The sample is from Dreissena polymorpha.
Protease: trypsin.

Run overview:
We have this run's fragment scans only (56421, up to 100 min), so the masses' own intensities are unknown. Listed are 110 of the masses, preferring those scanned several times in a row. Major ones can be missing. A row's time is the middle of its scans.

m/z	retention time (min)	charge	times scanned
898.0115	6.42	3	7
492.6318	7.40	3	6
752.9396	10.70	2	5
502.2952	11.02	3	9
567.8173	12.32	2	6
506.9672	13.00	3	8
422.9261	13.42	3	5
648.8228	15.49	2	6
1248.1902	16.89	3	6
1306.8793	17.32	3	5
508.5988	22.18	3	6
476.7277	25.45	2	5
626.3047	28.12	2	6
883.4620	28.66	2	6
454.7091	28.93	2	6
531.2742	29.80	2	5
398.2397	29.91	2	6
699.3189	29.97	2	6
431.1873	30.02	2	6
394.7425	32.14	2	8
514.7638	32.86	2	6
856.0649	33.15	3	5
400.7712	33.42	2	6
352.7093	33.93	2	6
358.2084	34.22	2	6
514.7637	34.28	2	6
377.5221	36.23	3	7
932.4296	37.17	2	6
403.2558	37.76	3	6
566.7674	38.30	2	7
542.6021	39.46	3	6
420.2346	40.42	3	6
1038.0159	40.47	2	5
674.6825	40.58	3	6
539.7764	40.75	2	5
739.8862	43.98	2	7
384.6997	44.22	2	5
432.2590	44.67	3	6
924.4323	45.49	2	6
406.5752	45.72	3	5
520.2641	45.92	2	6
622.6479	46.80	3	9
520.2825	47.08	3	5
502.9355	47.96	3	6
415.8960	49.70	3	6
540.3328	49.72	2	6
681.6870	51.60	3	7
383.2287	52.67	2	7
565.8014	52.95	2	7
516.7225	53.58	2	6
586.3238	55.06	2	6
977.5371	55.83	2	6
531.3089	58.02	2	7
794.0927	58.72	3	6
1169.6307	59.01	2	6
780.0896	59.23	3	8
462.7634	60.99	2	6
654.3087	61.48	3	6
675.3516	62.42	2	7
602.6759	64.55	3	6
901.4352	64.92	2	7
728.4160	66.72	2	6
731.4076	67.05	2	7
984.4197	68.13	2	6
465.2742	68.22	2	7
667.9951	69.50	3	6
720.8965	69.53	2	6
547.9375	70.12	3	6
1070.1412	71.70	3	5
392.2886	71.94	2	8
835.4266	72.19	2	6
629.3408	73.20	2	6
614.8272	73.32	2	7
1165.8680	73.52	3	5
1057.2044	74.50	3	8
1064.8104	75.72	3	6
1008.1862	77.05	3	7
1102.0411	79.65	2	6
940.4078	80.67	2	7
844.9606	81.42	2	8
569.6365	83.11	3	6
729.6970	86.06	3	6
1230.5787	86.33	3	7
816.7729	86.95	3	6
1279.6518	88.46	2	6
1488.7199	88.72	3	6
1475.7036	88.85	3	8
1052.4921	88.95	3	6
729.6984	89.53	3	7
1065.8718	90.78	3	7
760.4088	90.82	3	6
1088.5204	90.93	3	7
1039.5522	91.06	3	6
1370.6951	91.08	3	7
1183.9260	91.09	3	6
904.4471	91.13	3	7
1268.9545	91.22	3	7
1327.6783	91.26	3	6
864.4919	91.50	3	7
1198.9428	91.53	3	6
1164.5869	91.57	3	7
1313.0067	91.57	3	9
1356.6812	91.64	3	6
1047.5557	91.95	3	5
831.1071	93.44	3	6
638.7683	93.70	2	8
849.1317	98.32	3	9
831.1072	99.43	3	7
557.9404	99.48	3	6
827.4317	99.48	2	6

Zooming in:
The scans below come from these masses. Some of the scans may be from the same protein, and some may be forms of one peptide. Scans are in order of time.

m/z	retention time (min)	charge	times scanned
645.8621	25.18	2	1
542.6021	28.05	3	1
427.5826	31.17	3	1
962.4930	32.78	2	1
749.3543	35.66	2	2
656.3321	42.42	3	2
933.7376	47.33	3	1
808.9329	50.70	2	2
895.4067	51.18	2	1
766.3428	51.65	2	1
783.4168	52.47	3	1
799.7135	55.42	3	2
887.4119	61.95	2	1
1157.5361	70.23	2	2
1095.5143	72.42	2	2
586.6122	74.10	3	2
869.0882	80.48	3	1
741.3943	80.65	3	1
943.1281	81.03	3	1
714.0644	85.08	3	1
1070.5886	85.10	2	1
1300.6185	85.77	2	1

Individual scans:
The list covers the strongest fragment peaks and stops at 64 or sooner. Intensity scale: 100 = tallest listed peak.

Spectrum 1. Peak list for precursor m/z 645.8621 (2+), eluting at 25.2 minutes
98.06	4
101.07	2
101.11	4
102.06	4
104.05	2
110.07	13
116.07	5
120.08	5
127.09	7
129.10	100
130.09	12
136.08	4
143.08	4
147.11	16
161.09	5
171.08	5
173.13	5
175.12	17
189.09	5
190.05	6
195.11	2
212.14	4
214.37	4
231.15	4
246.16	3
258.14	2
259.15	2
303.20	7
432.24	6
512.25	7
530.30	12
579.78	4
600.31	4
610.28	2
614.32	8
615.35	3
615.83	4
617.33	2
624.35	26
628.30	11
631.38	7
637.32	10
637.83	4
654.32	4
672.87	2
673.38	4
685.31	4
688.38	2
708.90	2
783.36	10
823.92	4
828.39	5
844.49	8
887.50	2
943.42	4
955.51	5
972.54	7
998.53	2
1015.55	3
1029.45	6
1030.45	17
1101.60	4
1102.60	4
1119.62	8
Matched peaks:
147.11  y1
303.20  y3
432.24  y4
631.38  y6
844.49  y8
972.54  y9
1119.62  y10
129.10  y1-18
130.09  y1-17
955.51  y9-17
1101.60  y10-18
1102.60  y10-17
101.07  imm(Q)
101.11  imm(K)
102.06  imm(E)
120.08  imm(F)
Match: K[Carbamyl]FQNVAKEGVK (confidence 40%); something unlisted (confidence 60%)

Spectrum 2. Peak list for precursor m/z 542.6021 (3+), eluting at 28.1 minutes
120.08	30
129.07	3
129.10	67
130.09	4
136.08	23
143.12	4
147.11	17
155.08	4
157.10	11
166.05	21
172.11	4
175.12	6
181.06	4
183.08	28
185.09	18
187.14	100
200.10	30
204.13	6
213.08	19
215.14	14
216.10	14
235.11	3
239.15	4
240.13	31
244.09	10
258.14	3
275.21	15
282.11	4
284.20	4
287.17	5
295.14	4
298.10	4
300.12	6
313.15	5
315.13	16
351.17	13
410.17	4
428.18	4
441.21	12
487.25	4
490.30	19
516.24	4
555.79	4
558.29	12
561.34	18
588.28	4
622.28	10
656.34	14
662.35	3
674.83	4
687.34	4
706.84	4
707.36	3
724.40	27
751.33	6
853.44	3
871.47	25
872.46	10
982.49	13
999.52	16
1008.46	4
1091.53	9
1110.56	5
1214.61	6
Matched peaks:
147.11  y1
275.21  y2
490.30  y4
561.34  y5
724.40  y6
871.47  y7
999.52  y8
1214.61  y10
656.34  y11(2+)
200.10  b2
315.13  b3
129.10  y1-18
130.09  y1-17
707.36  y6-17
982.49  y8-17
1110.56  y9-17
555.79  y9-17(2+)
183.08  b2-17
298.10  b3-17
172.11  a2
157.10  PS-28 internal
185.09  PS internal
213.08  DP internal
216.10  SQ internal
235.11  YA internal
244.09  QD internal
295.14  PSQ-18 internal
300.12  DPS internal
313.15  PSQ internal
428.18  QDPS internal
441.21  PSQQ internal
588.28  PSQQF internal
120.08  imm(F)
136.08  imm(Y)
Match: AQDPSQQFYASQKK (confidence 99%)

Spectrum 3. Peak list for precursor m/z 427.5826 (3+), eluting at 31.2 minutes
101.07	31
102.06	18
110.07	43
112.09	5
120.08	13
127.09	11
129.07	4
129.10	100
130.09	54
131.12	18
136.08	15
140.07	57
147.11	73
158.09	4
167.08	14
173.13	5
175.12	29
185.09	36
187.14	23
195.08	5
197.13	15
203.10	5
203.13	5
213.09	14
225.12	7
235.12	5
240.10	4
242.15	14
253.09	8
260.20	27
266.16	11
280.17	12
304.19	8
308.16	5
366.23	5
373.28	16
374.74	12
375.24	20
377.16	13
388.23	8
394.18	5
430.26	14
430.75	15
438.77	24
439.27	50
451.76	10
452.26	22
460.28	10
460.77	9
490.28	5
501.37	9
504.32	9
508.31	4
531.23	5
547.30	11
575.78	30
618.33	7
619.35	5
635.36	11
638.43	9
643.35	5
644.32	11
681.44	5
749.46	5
Matched peaks: -
Match: unassigned

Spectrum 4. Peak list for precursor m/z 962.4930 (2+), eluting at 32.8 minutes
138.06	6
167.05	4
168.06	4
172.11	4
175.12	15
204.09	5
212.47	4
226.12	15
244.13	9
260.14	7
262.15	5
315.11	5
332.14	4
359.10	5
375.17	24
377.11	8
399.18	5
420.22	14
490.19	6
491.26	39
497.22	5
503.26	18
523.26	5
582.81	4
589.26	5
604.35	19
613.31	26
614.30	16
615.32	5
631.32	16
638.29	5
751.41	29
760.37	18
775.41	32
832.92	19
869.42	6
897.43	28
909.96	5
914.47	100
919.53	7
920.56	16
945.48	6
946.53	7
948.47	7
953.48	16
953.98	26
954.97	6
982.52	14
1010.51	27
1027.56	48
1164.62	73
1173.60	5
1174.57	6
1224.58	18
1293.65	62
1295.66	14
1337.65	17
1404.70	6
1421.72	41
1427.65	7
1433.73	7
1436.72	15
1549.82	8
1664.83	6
Matched peaks:
175.12  y1
262.15  y2
420.22  y4
491.26  y5
604.35  y6
751.41  y7
914.47  y8
1027.56  y9
1164.62  y10
582.81  y10(2+)
1293.65  y11
1421.72  y12
1549.82  y13
775.41  y13(2+)
1664.83  y14
832.92  y14(2+)
260.14  b2
375.17  b3
503.26  b4
631.32  b5
760.37  b6
897.43  b7
1010.51  b8
1433.73  b11
1404.70  y12-17
613.31  b5-18
614.30  b5-17
982.52  a8
953.48  prec-18(2+)
953.98  prec-17(2+)
244.13  KD internal
523.26  KQEH internal
Match: MKDKQEHIYFIAGTSR (confidence 99%)

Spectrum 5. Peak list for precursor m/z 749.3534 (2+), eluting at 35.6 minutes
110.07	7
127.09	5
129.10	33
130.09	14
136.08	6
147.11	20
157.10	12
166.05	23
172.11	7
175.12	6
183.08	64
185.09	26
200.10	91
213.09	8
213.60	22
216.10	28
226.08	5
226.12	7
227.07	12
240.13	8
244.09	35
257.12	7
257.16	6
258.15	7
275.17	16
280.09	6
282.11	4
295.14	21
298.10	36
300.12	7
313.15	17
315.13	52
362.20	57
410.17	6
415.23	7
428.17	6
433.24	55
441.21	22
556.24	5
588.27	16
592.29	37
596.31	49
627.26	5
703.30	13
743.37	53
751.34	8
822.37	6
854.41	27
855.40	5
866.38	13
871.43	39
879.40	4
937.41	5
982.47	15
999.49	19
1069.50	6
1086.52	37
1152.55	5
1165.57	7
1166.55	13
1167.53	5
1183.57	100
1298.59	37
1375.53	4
Relative to scan 2, the neutral mass is about 128.09 Da lighter. The peaks in common include scan 2's b2, b3 and y1. Shifted by that mass: scan 2's y4 to 362.20 (y3 here), y5 to 433.24 (y4 here), y6 to 596.31 (y5 here), y7 to 743.37 (y6 here), y8 to 871.43 (y7 here).
Matched peaks:
147.11  y1
275.17  y2
362.20  y3
433.24  y4
596.31  y5
743.37  y6
871.43  y7
999.49  y8
1086.52  y9
1183.57  y10
592.29  y10(2+)
1298.59  y11
200.10  b2
315.13  b3
129.10  y1-18
130.09  y1-17
257.16  y2-18
258.15  y2-17
415.23  y4-18
854.41  y7-17
982.47  y8-17
1069.50  y9-17
1165.57  y10-18
1166.55  y10-17
183.08  b2-17
298.10  b3-17
172.11  a2
157.10  PS-28 internal
185.09  PS internal
213.09  DP internal
216.10  SQ internal
244.09  QD internal
257.12  QQ internal
282.11  DPS-18 internal
295.14  PSQ-18 internal
300.12  DPS internal
313.15  PSQ internal
428.17  QDPS internal
441.21  PSQQ internal
588.27  PSQQF internal
751.34  PSQQFY internal
136.08  imm(Y)
Match: AQDPSQQFYASQK (confidence 99%)

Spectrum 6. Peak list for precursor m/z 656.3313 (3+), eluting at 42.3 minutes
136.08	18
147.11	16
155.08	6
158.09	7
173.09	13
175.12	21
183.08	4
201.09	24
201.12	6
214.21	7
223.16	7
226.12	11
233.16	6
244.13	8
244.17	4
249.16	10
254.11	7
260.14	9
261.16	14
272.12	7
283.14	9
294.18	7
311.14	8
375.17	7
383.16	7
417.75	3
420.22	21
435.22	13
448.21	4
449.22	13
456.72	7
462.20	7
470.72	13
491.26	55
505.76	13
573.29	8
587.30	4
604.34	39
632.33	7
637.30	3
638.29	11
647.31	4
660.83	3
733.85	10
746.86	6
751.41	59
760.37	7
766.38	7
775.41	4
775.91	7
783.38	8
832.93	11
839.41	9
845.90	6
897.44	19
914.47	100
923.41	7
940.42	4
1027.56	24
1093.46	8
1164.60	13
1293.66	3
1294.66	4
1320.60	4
Relative to scan 4, the neutral mass is about 43.00 Da heavier. The peaks in common include that scan's y5, y6, y7, y8, y9, y11, y13(2+) and y14(2+).
Matched peaks:
175.12  y1
420.22  y4
491.26  y5
604.34  y6
751.41  y7
914.47  y8
1027.56  y9
1293.66  y11
775.41  y13(2+)
832.93  y14(2+)
470.72  b7(2+)
158.09  y1-17
897.44  y8-17
923.41  b7-17
462.20  b7-17(2+)
244.13  DK internal
283.14  YF-28 internal
311.14  YF internal
136.08  imm(Y)
1294.66  y11 isotope
Match: MK[Carbamyl]DKQEHIYFIAGTSR (confidence 60%); MKDK[Carbamyl]QEHIYFIAGTSR (confidence 15%); [Carbamyl]-MKDKQEHIYFIAGTSR (confidence 10%); something unlisted (confidence 15%)
Too few site-determining ions to place the modification firmly.

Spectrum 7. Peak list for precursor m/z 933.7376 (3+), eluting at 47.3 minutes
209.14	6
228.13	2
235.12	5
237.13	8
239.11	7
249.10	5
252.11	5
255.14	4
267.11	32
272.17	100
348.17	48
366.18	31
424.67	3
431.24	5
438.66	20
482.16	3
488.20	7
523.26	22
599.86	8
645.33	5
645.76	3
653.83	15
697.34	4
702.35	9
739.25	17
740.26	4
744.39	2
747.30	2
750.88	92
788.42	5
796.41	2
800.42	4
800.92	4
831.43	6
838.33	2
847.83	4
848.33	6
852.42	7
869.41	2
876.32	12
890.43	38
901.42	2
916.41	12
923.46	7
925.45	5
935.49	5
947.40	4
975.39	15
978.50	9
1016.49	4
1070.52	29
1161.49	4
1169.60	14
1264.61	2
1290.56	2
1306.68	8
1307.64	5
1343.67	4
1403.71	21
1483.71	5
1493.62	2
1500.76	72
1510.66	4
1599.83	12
Matched peaks:
272.17  y2
645.33  y5
744.39  y6
831.43  y7
978.50  y8
1307.64  y11
252.11  b2
482.16  b4
739.25  b6
876.32  b7
438.66  b7(2+)
975.39  b8
488.20  b8(2+)
1161.49  b9
645.76  b10(2+)
255.14  y2-17
838.33  b14-18(2+)
848.33  a7
947.40  a8
Match: HNDDEQHVWESDSNQFSVSK[Carbamyl]DPR (confidence 85%); something unlisted (confidence 15%)

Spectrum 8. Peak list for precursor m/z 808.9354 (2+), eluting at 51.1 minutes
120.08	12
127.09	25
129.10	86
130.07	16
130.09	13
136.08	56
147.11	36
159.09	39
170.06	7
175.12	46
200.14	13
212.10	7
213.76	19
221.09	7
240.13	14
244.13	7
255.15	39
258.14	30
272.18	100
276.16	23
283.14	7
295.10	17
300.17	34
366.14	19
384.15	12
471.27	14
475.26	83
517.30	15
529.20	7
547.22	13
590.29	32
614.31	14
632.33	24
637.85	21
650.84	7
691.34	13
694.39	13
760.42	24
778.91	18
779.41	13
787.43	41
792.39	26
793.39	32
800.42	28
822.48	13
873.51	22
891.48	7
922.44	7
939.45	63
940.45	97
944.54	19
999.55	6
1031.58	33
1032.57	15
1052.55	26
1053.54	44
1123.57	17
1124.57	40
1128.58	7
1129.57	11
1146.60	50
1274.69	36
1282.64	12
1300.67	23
Matched peaks: -
Match: no peptide assigned

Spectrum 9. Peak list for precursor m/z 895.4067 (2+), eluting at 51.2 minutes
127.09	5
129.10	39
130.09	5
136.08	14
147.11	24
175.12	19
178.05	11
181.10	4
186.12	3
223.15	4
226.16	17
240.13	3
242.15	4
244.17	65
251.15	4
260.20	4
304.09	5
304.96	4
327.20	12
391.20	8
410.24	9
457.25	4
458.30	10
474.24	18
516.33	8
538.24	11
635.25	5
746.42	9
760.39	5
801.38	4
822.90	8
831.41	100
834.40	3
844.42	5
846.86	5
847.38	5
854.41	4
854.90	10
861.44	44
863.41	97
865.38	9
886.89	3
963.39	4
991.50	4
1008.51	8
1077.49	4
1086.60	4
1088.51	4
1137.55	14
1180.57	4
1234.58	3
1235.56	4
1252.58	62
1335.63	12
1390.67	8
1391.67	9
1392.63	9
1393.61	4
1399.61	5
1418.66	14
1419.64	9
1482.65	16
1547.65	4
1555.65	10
Matched peaks:
147.11  y1
244.17  y2
391.20  y3
538.24  y4
516.33  b4
746.42  b6
861.44  b7
1008.51  b8
1137.55  b9
1252.58  b10
1399.61  b11
129.10  y1-18
130.09  y1-17
226.16  y2-18
327.20  y3-64
474.24  y4-64
635.25  y5-18
865.38  y7-64
844.42  b7-17
1234.58  b10-18
1235.56  b10-17
1482.65  b12-64
863.41  prec-64(2+)
886.89  prec-17(2+)
Match: RVFITEDFEDM[Oxidation]M[Oxidation]PK (confidence 99%)

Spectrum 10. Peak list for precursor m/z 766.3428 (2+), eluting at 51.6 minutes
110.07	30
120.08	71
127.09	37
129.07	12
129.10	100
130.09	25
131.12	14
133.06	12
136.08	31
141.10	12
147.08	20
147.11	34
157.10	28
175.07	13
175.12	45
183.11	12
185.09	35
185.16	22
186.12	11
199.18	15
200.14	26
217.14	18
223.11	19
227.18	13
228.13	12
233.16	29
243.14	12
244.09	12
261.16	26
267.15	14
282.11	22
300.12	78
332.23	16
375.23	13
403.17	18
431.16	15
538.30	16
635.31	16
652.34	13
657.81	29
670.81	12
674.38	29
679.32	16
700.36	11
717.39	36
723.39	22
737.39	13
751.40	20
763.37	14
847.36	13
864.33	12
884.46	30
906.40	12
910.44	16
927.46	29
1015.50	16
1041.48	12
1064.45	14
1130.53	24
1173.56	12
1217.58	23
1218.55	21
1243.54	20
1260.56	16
Matched peaks:
147.11  y1
375.23  y3
538.30  y4
652.34  y5
927.46  y7
1260.56  y10
679.32  y11(2+)
175.07  b2
129.10  y1-18
130.09  y1-17
635.31  y5-17
763.37  y6-17
910.44  y7-17
1041.48  y8-17
1243.54  y10-17
670.81  y11-17(2+)
147.08  a2
282.11  PSD-18 internal
300.12  PSD internal
431.16  PSDM internal
120.08  imm(F)
136.08  imm(Y)
Match: SSPSDMFQNYGK[Carbamyl]K (confidence 85%); something unlisted (confidence 15%)

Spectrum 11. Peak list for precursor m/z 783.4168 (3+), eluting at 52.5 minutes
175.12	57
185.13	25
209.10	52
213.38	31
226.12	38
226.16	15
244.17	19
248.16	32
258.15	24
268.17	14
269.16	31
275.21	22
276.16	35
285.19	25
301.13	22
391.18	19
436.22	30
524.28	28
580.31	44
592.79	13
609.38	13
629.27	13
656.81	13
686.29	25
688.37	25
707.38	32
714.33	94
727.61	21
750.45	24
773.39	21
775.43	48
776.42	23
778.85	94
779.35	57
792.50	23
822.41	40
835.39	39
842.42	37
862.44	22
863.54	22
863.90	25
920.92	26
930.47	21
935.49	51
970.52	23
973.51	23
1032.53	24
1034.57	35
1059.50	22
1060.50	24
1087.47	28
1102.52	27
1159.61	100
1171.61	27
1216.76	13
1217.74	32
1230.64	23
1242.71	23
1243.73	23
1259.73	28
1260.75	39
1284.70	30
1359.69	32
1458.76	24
Matched peaks:
248.16  y2
436.22  y4
707.38  y7
935.49  y9
1171.61  y11
1284.70  y12
1032.53  y19(2+)
285.19  b2
268.17  b2-17
Match: IK[Carbamyl]ADKDNHVLHVIDTGIGMTK (confidence 35%); something unlisted (confidence 65%)

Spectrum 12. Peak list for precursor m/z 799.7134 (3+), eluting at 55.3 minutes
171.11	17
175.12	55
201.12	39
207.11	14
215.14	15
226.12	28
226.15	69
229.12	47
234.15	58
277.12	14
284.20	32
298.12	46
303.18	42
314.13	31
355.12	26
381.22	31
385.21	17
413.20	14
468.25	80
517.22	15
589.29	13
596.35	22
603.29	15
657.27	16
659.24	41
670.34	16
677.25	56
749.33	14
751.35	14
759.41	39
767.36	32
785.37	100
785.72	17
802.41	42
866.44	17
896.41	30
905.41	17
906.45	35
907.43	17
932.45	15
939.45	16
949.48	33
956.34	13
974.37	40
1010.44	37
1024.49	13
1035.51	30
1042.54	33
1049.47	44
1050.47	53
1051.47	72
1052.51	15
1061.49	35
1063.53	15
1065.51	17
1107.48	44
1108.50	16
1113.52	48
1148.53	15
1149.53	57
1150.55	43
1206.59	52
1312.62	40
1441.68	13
Matched peaks: -
Match: no peptide assigned

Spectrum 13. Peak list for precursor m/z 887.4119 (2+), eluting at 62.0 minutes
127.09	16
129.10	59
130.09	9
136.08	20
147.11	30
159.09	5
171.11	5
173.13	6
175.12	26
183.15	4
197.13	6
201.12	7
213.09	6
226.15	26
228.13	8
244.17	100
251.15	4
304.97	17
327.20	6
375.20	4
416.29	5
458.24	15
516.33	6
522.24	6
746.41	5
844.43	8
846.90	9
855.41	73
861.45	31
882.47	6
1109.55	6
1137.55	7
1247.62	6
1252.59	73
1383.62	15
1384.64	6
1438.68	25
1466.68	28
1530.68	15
Against scan 9, the neutral mass is about 15.99 Da lighter. Recurring here: scan 9's b4, b6, b7, b9, b10, y1 and y2. Moved by the same mass: that scan's b11 to 1383.62, y4 to 522.24.
Matched peaks:
147.11  y1
244.17  y2
522.24  y4
516.33  b4
746.41  b6
861.45  b7
1137.55  b9
1252.59  b10
1383.62  b11
1530.68  b12
129.10  y1-18
130.09  y1-17
226.15  y2-18
327.20  y3-64
458.24  y4-64
844.43  b7-17
855.41  prec-64(2+)
Match: RVFITEDFEDMM[Oxidation]PK (confidence 55%); RVFITEDFEDM[Oxidation]MPK (confidence 45%)
Too few site-determining ions to place the modification firmly.

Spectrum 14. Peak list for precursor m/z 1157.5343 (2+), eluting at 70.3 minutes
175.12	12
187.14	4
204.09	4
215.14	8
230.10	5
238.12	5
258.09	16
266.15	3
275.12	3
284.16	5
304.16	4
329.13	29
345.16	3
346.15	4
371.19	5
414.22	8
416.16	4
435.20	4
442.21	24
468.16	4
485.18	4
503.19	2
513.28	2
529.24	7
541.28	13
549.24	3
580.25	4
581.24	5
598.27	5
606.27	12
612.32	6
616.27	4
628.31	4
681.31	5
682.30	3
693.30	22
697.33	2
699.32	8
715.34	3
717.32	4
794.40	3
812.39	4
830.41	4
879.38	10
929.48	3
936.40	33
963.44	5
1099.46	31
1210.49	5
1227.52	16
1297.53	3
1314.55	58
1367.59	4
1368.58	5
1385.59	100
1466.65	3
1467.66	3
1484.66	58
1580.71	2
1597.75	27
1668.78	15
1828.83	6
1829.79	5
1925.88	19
Matched peaks:
175.12  y1
304.16  y2
435.20  y3
549.24  y4
606.27  y5
693.30  y6
879.38  y7
936.40  y8
1099.46  y9
1227.52  y10
1314.55  y11
1385.59  y12
1484.66  y13
1597.75  y14
1668.78  y15
1828.83  y16
1925.88  y17
963.44  y17(2+)
215.14  b2
717.32  b7
830.41  b8
929.48  b9
1210.49  y10-17
1297.53  y11-17
1367.59  y12-18
1466.65  y13-18
1580.71  y14-17
284.16  b3-18
371.19  b4-18
699.32  b7-18
812.39  b8-18
187.14  a2
230.10  PC[Carbamidomethyl]-28 internal
258.09  PC[Carbamidomethyl] internal
329.13  PC[Carbamidomethyl]A internal
345.16  C[Carbamidomethyl]AL internal
416.16  SPC[Carbamidomethyl]A internal
442.21  PC[Carbamidomethyl]AL internal
541.28  PC[Carbamidomethyl]ALV internal
612.32  PC[Carbamidomethyl]ALVA internal
1467.66  y13-18 isotope
Match: LTSSPC[Carbamidomethyl]ALVASQYGWSGNMER (confidence 99%)

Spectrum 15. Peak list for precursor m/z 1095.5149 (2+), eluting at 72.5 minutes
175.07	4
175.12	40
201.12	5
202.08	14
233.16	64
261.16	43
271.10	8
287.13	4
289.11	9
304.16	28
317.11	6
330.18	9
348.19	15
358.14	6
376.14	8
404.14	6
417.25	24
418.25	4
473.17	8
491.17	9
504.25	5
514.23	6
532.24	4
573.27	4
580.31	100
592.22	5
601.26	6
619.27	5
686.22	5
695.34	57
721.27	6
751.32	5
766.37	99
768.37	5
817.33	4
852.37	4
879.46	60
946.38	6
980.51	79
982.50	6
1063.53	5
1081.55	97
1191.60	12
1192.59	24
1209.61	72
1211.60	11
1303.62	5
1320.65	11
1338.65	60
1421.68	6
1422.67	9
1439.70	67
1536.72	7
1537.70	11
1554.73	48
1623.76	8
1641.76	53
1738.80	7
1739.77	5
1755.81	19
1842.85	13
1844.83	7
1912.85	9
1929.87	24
Matched peaks:
175.12  y1
304.16  y2
580.31  y4
695.34  y5
766.37  y6
879.46  y7
980.51  y8
1081.55  y9
1209.61  y10
1338.65  y11
1439.70  y12
1554.73  y13
1641.76  y14
1755.81  y15
1842.85  y16
1929.87  y17
261.16  b2
348.19  b3
751.32  b7
852.37  b8
287.13  y2-17
1063.53  y9-18
1191.60  y10-18
1192.59  y10-17
1320.65  y11-18
1421.68  y12-18
1422.67  y12-17
1536.72  y13-18
1537.70  y13-17
1623.76  y14-18
1912.85  y17-17
330.18  b3-18
532.24  b5-17
619.27  b6-17
233.16  a2
175.07  SS internal
201.12  LS internal
202.08  SN internal
271.10  SSN-18 internal
289.11  SSN internal
317.11  NSD internal
376.14  SSNS internal
404.14  SNSD internal
Match: FLSSNSDTEQTTLADYIER (confidence 99%)

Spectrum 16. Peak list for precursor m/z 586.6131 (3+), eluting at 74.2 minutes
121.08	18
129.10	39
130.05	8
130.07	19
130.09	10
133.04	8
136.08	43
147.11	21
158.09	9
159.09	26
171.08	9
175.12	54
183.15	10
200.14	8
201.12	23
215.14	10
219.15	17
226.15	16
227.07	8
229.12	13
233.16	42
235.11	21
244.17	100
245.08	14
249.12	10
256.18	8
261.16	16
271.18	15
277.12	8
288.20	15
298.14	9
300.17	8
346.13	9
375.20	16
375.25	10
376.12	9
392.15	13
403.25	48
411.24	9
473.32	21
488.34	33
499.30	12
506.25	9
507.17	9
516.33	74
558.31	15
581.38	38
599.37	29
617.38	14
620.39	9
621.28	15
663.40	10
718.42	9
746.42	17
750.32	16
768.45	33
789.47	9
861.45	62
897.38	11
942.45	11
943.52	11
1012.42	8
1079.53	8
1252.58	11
Compared with scan 9, this peptide measures about 31.98 Da lighter. The peaks in common include scan 9's b4, b6, b7, b10, y1 and y2. Moved by the same mass: scan 9's y4 to 506.25.
Matched peaks:
147.11  y1
244.17  y2
375.20  y3
506.25  y4
621.28  y5
750.32  y6
897.38  y7
1012.42  y8
256.18  b2
403.25  b3
516.33  b4
617.38  b5
746.42  b6
861.45  b7
1252.58  b10
129.10  y1-18
130.09  y1-17
226.15  y2-18
499.30  b4-17
599.37  b5-18
375.25  a3
488.34  a4
718.42  a6
346.13  TED internal
376.12  EDM internal
392.15  EDF internal
507.17  DFED internal
Match: RVFITEDFEDMMPK (confidence 99%)

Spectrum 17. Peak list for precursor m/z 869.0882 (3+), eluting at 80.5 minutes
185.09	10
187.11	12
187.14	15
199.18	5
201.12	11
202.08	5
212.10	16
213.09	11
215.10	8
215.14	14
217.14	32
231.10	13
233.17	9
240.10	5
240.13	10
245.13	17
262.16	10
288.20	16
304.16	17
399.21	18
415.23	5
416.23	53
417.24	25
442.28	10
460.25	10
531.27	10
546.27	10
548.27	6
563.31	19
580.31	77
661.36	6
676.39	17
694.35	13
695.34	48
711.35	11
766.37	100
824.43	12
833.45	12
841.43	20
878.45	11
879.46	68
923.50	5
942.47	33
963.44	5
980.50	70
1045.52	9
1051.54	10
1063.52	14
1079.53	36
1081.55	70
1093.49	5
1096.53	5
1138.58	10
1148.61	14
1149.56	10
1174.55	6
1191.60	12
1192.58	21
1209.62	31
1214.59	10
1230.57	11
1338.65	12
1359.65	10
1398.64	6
Relative to scan 15, this peptide measures about 415.23 Da heavier. The peaks in common include scan 15's y4, y5, y6, y7, y8, y9, y10 and y11. Shifted by that mass: scan 15's b2 to 676.39 (b5 here).
Matched peaks:
304.16  y2
417.24  y3
580.31  y4
695.34  y5
766.37  y6
879.46  y7
980.50  y8
1081.55  y9
1209.62  y10
1338.65  y11
245.13  b2
416.23  b3
563.31  b4
676.39  b5
1051.54  b9
1191.60  y10-18
1192.58  y10-17
711.35  y12-18(2+)
399.21  b3-17
546.27  b4-17
217.14  a2
187.14  TL-28 internal
201.12  LS internal
202.08  SN internal
213.09  TE-18 internal
215.14  TL internal
231.10  TE internal
Match: MLK[Carbamyl]FLSSNSDTEQTTLADYIER (confidence 90%)

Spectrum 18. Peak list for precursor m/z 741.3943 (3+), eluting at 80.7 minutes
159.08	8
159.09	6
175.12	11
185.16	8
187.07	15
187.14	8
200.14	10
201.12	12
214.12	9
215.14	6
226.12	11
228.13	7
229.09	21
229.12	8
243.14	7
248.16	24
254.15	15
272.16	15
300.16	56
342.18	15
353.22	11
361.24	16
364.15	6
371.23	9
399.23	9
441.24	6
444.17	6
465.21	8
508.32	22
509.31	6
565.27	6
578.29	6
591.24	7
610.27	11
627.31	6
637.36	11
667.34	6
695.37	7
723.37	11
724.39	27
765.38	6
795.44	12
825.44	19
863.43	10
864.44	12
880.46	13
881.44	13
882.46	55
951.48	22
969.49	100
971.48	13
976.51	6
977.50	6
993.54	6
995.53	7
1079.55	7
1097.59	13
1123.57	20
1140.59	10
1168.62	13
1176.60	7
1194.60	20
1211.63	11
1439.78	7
Matched peaks:
248.16  y2
361.24  y3
508.32  y4
637.36  y5
724.39  y6
825.44  y7
882.46  y8
969.49  y9
1140.59  y10
1211.63  y11
187.07  b2
300.16  b3
399.23  b4
627.31  b6
864.44  y8-18
951.48  y9-18
1123.57  y10-17
1194.60  y11-17
723.37  b7-17
880.46  b9-18
881.44  b9-17
993.54  b10-18
159.08  a2
272.16  a3
371.23  a4
187.14  TI-28 internal
200.14  NL-28 internal
201.12  DL-28 internal
214.12  VN internal
215.14  TI internal
228.13  NL internal
229.09  NN internal
229.12  DL internal
243.14  AK[Carbamyl] internal
342.18  NNL internal
364.15  SEF internal
Match: ADLVNNLGTIAK[Carbamyl]SGTSEFLTK (confidence 90%)

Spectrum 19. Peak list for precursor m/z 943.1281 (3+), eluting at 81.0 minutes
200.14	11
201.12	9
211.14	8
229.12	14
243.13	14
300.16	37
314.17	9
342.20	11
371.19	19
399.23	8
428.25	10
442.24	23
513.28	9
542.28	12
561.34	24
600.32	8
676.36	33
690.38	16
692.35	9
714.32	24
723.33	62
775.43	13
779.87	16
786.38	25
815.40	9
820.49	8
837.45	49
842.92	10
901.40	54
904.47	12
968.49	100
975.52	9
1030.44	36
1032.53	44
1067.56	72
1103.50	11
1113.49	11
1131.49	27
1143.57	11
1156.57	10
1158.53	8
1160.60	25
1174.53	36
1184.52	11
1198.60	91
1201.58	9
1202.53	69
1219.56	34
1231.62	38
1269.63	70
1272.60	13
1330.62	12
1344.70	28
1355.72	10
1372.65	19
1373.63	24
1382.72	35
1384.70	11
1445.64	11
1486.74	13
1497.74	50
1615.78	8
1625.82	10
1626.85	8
Matched peaks:
561.34  y5
690.38  y6
837.45  y7
968.49  y8
1067.56  y9
1198.60  y10
1269.63  y11
1382.72  y12
1497.74  y13
1625.82  y14
442.24  b4
513.28  b5
600.32  b6
786.38  b8
901.40  b9
1030.44  b10
1131.49  b11
1202.53  b12
1330.62  b13
1445.64  b14
723.33  b14(2+)
779.87  b15(2+)
815.40  b16(2+)
1113.49  b11-18
714.32  b14-18(2+)
1103.50  a11
1174.53  a12
200.14  AK internal
201.12  DL-28 internal
229.12  DL internal
300.16  DLA internal
428.25  AKDL internal
Match: ARVDASGEDETAKDLAMVMFETATLR (confidence 99%)

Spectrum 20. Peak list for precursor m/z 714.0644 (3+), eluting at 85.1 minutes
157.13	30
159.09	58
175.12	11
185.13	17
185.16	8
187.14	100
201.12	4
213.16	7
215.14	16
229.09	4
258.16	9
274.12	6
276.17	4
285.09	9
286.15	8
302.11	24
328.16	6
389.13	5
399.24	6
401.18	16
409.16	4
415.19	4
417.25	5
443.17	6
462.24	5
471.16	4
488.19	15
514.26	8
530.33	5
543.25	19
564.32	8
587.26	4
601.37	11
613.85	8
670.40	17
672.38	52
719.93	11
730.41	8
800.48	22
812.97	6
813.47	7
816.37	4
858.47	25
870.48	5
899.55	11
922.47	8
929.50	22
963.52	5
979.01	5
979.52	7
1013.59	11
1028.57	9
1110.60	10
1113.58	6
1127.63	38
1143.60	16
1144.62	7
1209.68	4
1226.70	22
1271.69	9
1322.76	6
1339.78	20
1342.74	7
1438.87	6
Matched peaks:
175.12  y1
276.17  y2
462.24  y3
672.38  y5
800.48  y6
899.55  y7
1013.59  y8
1127.63  y9
564.32  y9(2+)
1226.70  y10
613.85  y10(2+)
1339.78  y11
670.40  y11(2+)
1438.87  y12
719.93  y12(2+)
812.97  y13(2+)
870.48  y14(2+)
963.52  y15(2+)
215.14  b2
258.16  y2-18
1110.60  y9-17
1209.68  y10-17
1322.76  y11-17
187.14  a2
185.16  VL-28 internal
213.16  VL internal
229.09  NN internal
274.12  WD-28 internal
286.15  WV internal
302.11  WD internal
328.16  VNN internal
399.24  WVL internal
401.18  DWV internal
488.19  WDW internal
514.26  DWVL internal
587.26  WDWV internal
159.09  imm(W)
813.47  y13(2+) isotope
Match: TIWDWVLVNNVKPIWTR (confidence 99%)
Probable co-eluting peptide: AIISADDLAKDVAGAEALLER [z=3] - b2 185.13, y3 417.25, y4 530.33, y5 601.37, y6 730.41, y8 858.47, y10 1028.57, b11 1113.58, y11 1143.60, y12 1271.69, y13 1342.74

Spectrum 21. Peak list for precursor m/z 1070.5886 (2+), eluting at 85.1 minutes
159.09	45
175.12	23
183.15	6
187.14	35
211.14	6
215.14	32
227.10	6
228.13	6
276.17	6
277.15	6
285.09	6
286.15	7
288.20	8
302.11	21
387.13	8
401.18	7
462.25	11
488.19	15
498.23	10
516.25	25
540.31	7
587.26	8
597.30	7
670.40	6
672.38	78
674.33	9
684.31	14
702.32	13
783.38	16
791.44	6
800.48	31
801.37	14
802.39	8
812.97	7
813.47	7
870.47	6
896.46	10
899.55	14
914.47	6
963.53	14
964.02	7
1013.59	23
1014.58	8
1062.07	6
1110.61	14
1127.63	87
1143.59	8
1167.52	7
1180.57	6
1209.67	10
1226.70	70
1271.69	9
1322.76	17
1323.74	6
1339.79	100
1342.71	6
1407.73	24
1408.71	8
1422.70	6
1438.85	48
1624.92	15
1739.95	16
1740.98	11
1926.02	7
Same neutral mass as scan 20, at another charge and at about the same time. Recurring here: scan 20's y8, y9, y10, y11, y11(2+), y12, y13(2+) and y15(2+).
Matched peaks:
175.12  y1
276.17  y2
462.25  y3
672.38  y5
800.48  y6
899.55  y7
1013.59  y8
1127.63  y9
1226.70  y10
1339.79  y11
670.40  y11(2+)
1438.85  y12
1624.92  y13
812.97  y13(2+)
1739.95  y14
963.53  y15(2+)
215.14  b2
516.25  b4
702.32  b5
914.47  b7
1110.61  y9-17
1209.67  y10-17
1322.76  y11-17
498.23  b4-18
684.31  b5-18
783.38  b6-18
896.46  b7-18
187.14  a2
674.33  a5
1062.07  prec-17(2+)
183.15  PI-28 internal
211.14  PI internal
286.15  WV internal
302.11  WD internal
401.18  DWV internal
488.19  WDW internal
587.26  WDWV internal
159.09  imm(W)
Match: TIWDWVLVNNVKPIWTR (confidence 99%)

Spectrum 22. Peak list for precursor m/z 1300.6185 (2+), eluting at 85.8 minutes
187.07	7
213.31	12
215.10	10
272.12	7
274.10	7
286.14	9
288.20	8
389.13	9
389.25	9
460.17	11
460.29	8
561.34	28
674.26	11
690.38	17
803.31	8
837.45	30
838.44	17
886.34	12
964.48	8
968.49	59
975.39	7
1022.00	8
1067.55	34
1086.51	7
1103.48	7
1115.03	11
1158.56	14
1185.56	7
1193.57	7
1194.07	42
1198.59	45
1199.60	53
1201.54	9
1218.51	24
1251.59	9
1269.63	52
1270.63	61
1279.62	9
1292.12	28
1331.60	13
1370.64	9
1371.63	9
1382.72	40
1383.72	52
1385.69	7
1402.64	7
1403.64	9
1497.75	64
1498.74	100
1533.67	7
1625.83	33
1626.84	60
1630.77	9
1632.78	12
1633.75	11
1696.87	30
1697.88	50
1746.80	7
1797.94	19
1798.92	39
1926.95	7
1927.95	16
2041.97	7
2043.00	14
Compared with scan 19, the neutral mass is about 227.14 Da lighter. Recurring here: that scan's y7, y8, y9, y10, y11, y12, y13 and y14. Shifted by that mass: scan 19's b4 to 215.10 (b2 here), b5 to 286.14 (b3 here), b9 to 674.26 (b7 here), b10 to 803.31 (b8 here), b12 to 975.39 (b10 here).
Matched peaks:
288.20  y2
389.25  y3
460.29  y4
561.34  y5
690.38  y6
837.45  y7
968.49  y8
1067.55  y9
1198.59  y10
1269.63  y11
1382.72  y12
1497.75  y13
1625.83  y14
1696.87  y15
1797.94  y16
1926.95  y17
2041.97  y18
1193.57  y22(2+)
215.10  b2
286.14  b3
674.26  b7
803.31  b8
975.39  b10
1103.48  b11
1218.51  b12
1331.60  b13
1402.64  b14
1533.67  b15
886.34  b9-18
1292.12  prec-17(2+)
187.07  DA internal
274.10  DAS internal
389.13  SGED internal
1199.60  y10 isotope
1270.63  y11 isotope
1383.72  y12 isotope
1403.64  b14 isotope
1498.74  y13 isotope
1626.84  y14 isotope
1697.88  y15 isotope
Match: VDASGEDETAKDLAMVMFETATLR (confidence 99%)

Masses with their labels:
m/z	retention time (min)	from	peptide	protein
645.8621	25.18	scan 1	K[Carbamyl]FQNVAKEGVK (only a guess)	Histidine kinase/HSP90-like ATPase domain-containing protein (A0A9D4MS56), if the peptide is right
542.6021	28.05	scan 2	AQDPSQQFYASQKK	Histidine kinase/HSP90-like ATPase domain-containing protein (A0A9D4MS56)
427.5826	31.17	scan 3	no label	-
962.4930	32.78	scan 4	MKDKQEHIYFIAGTSR	Histidine kinase/HSP90-like ATPase domain-containing protein (A0A9D4MS56)
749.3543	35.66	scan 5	AQDPSQQFYASQK	Histidine kinase/HSP90-like ATPase domain-containing protein (A0A9D4MS56)
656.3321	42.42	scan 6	MK[Carbamyl]DKQEHIYFIAGTSR (site uncertain)	Histidine kinase/HSP90-like ATPase domain-containing protein (A0A9D4MS56)
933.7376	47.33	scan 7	HNDDEQHVWESDSNQFSVSK[Carbamyl]DPR	Histidine kinase/HSP90-like ATPase domain-containing protein (A0A9D4MS56)
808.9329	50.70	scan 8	no label	-
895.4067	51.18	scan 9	RVFITEDFEDM[Oxidation]M[Oxidation]PK	Histidine kinase/HSP90-like ATPase domain-containing protein (A0A9D4MS56)
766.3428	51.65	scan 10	SSPSDMFQNYGK[Carbamyl]K	Histidine kinase/HSP90-like ATPase domain-containing protein (A0A9D4MS56)
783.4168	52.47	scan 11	IK[Carbamyl]ADKDNHVLHVIDTGIGMTK (only a guess)	Histidine kinase/HSP90-like ATPase domain-containing protein (A0A9D4MS56), if the peptide is right
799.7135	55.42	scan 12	no label	-
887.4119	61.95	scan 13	RVFITEDFEDMM[Oxidation]PK (site uncertain)	Histidine kinase/HSP90-like ATPase domain-containing protein (A0A9D4MS56)
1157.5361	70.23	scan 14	LTSSPC[Carbamidomethyl]ALVASQYGWSGNMER	Histidine kinase/HSP90-like ATPase domain-containing protein (A0A9D4MS56)
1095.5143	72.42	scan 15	FLSSNSDTEQTTLADYIER	Histidine kinase/HSP90-like ATPase domain-containing protein (A0A9D4MS56)
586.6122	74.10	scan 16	RVFITEDFEDMMPK	Histidine kinase/HSP90-like ATPase domain-containing protein (A0A9D4MS56)
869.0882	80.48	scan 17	MLK[Carbamyl]FLSSNSDTEQTTLADYIER	Histidine kinase/HSP90-like ATPase domain-containing protein (A0A9D4MS56)
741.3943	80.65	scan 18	ADLVNNLGTIAK[Carbamyl]SGTSEFLTK	Histidine kinase/HSP90-like ATPase domain-containing protein (A0A9D4MS56)
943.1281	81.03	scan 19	ARVDASGEDETAKDLAMVMFETATLR	Histidine kinase/HSP90-like ATPase domain-containing protein (A0A9D4MS56)
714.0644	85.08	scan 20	TIWDWVLVNNVKPIWTR	Histidine kinase/HSP90-like ATPase domain-containing protein (A0A9D4MS56)
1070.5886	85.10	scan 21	TIWDWVLVNNVKPIWTR	Histidine kinase/HSP90-like ATPase domain-containing protein (A0A9D4MS56)
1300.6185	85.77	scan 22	VDASGEDETAKDLAMVMFETATLR	Histidine kinase/HSP90-like ATPase domain-containing protein (A0A9D4MS56)

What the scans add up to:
- Scans 2, 4, 5, 6, 7, 9, 10, 13, 14, 15, 16, 17, 18, 19, 20, 21 and 22: 13 peptides of Histidine kinase/HSP90-like ATPase domain-containing protein (DPMN_005153, A0A9D4MS56). These scans cover residues 157-177, 214-236, 331-347, 394-406, 416-429, 509-546, 640-660, 670-683 and 699-724 of its 798 residues. Scans 1 and 11 may belong here too.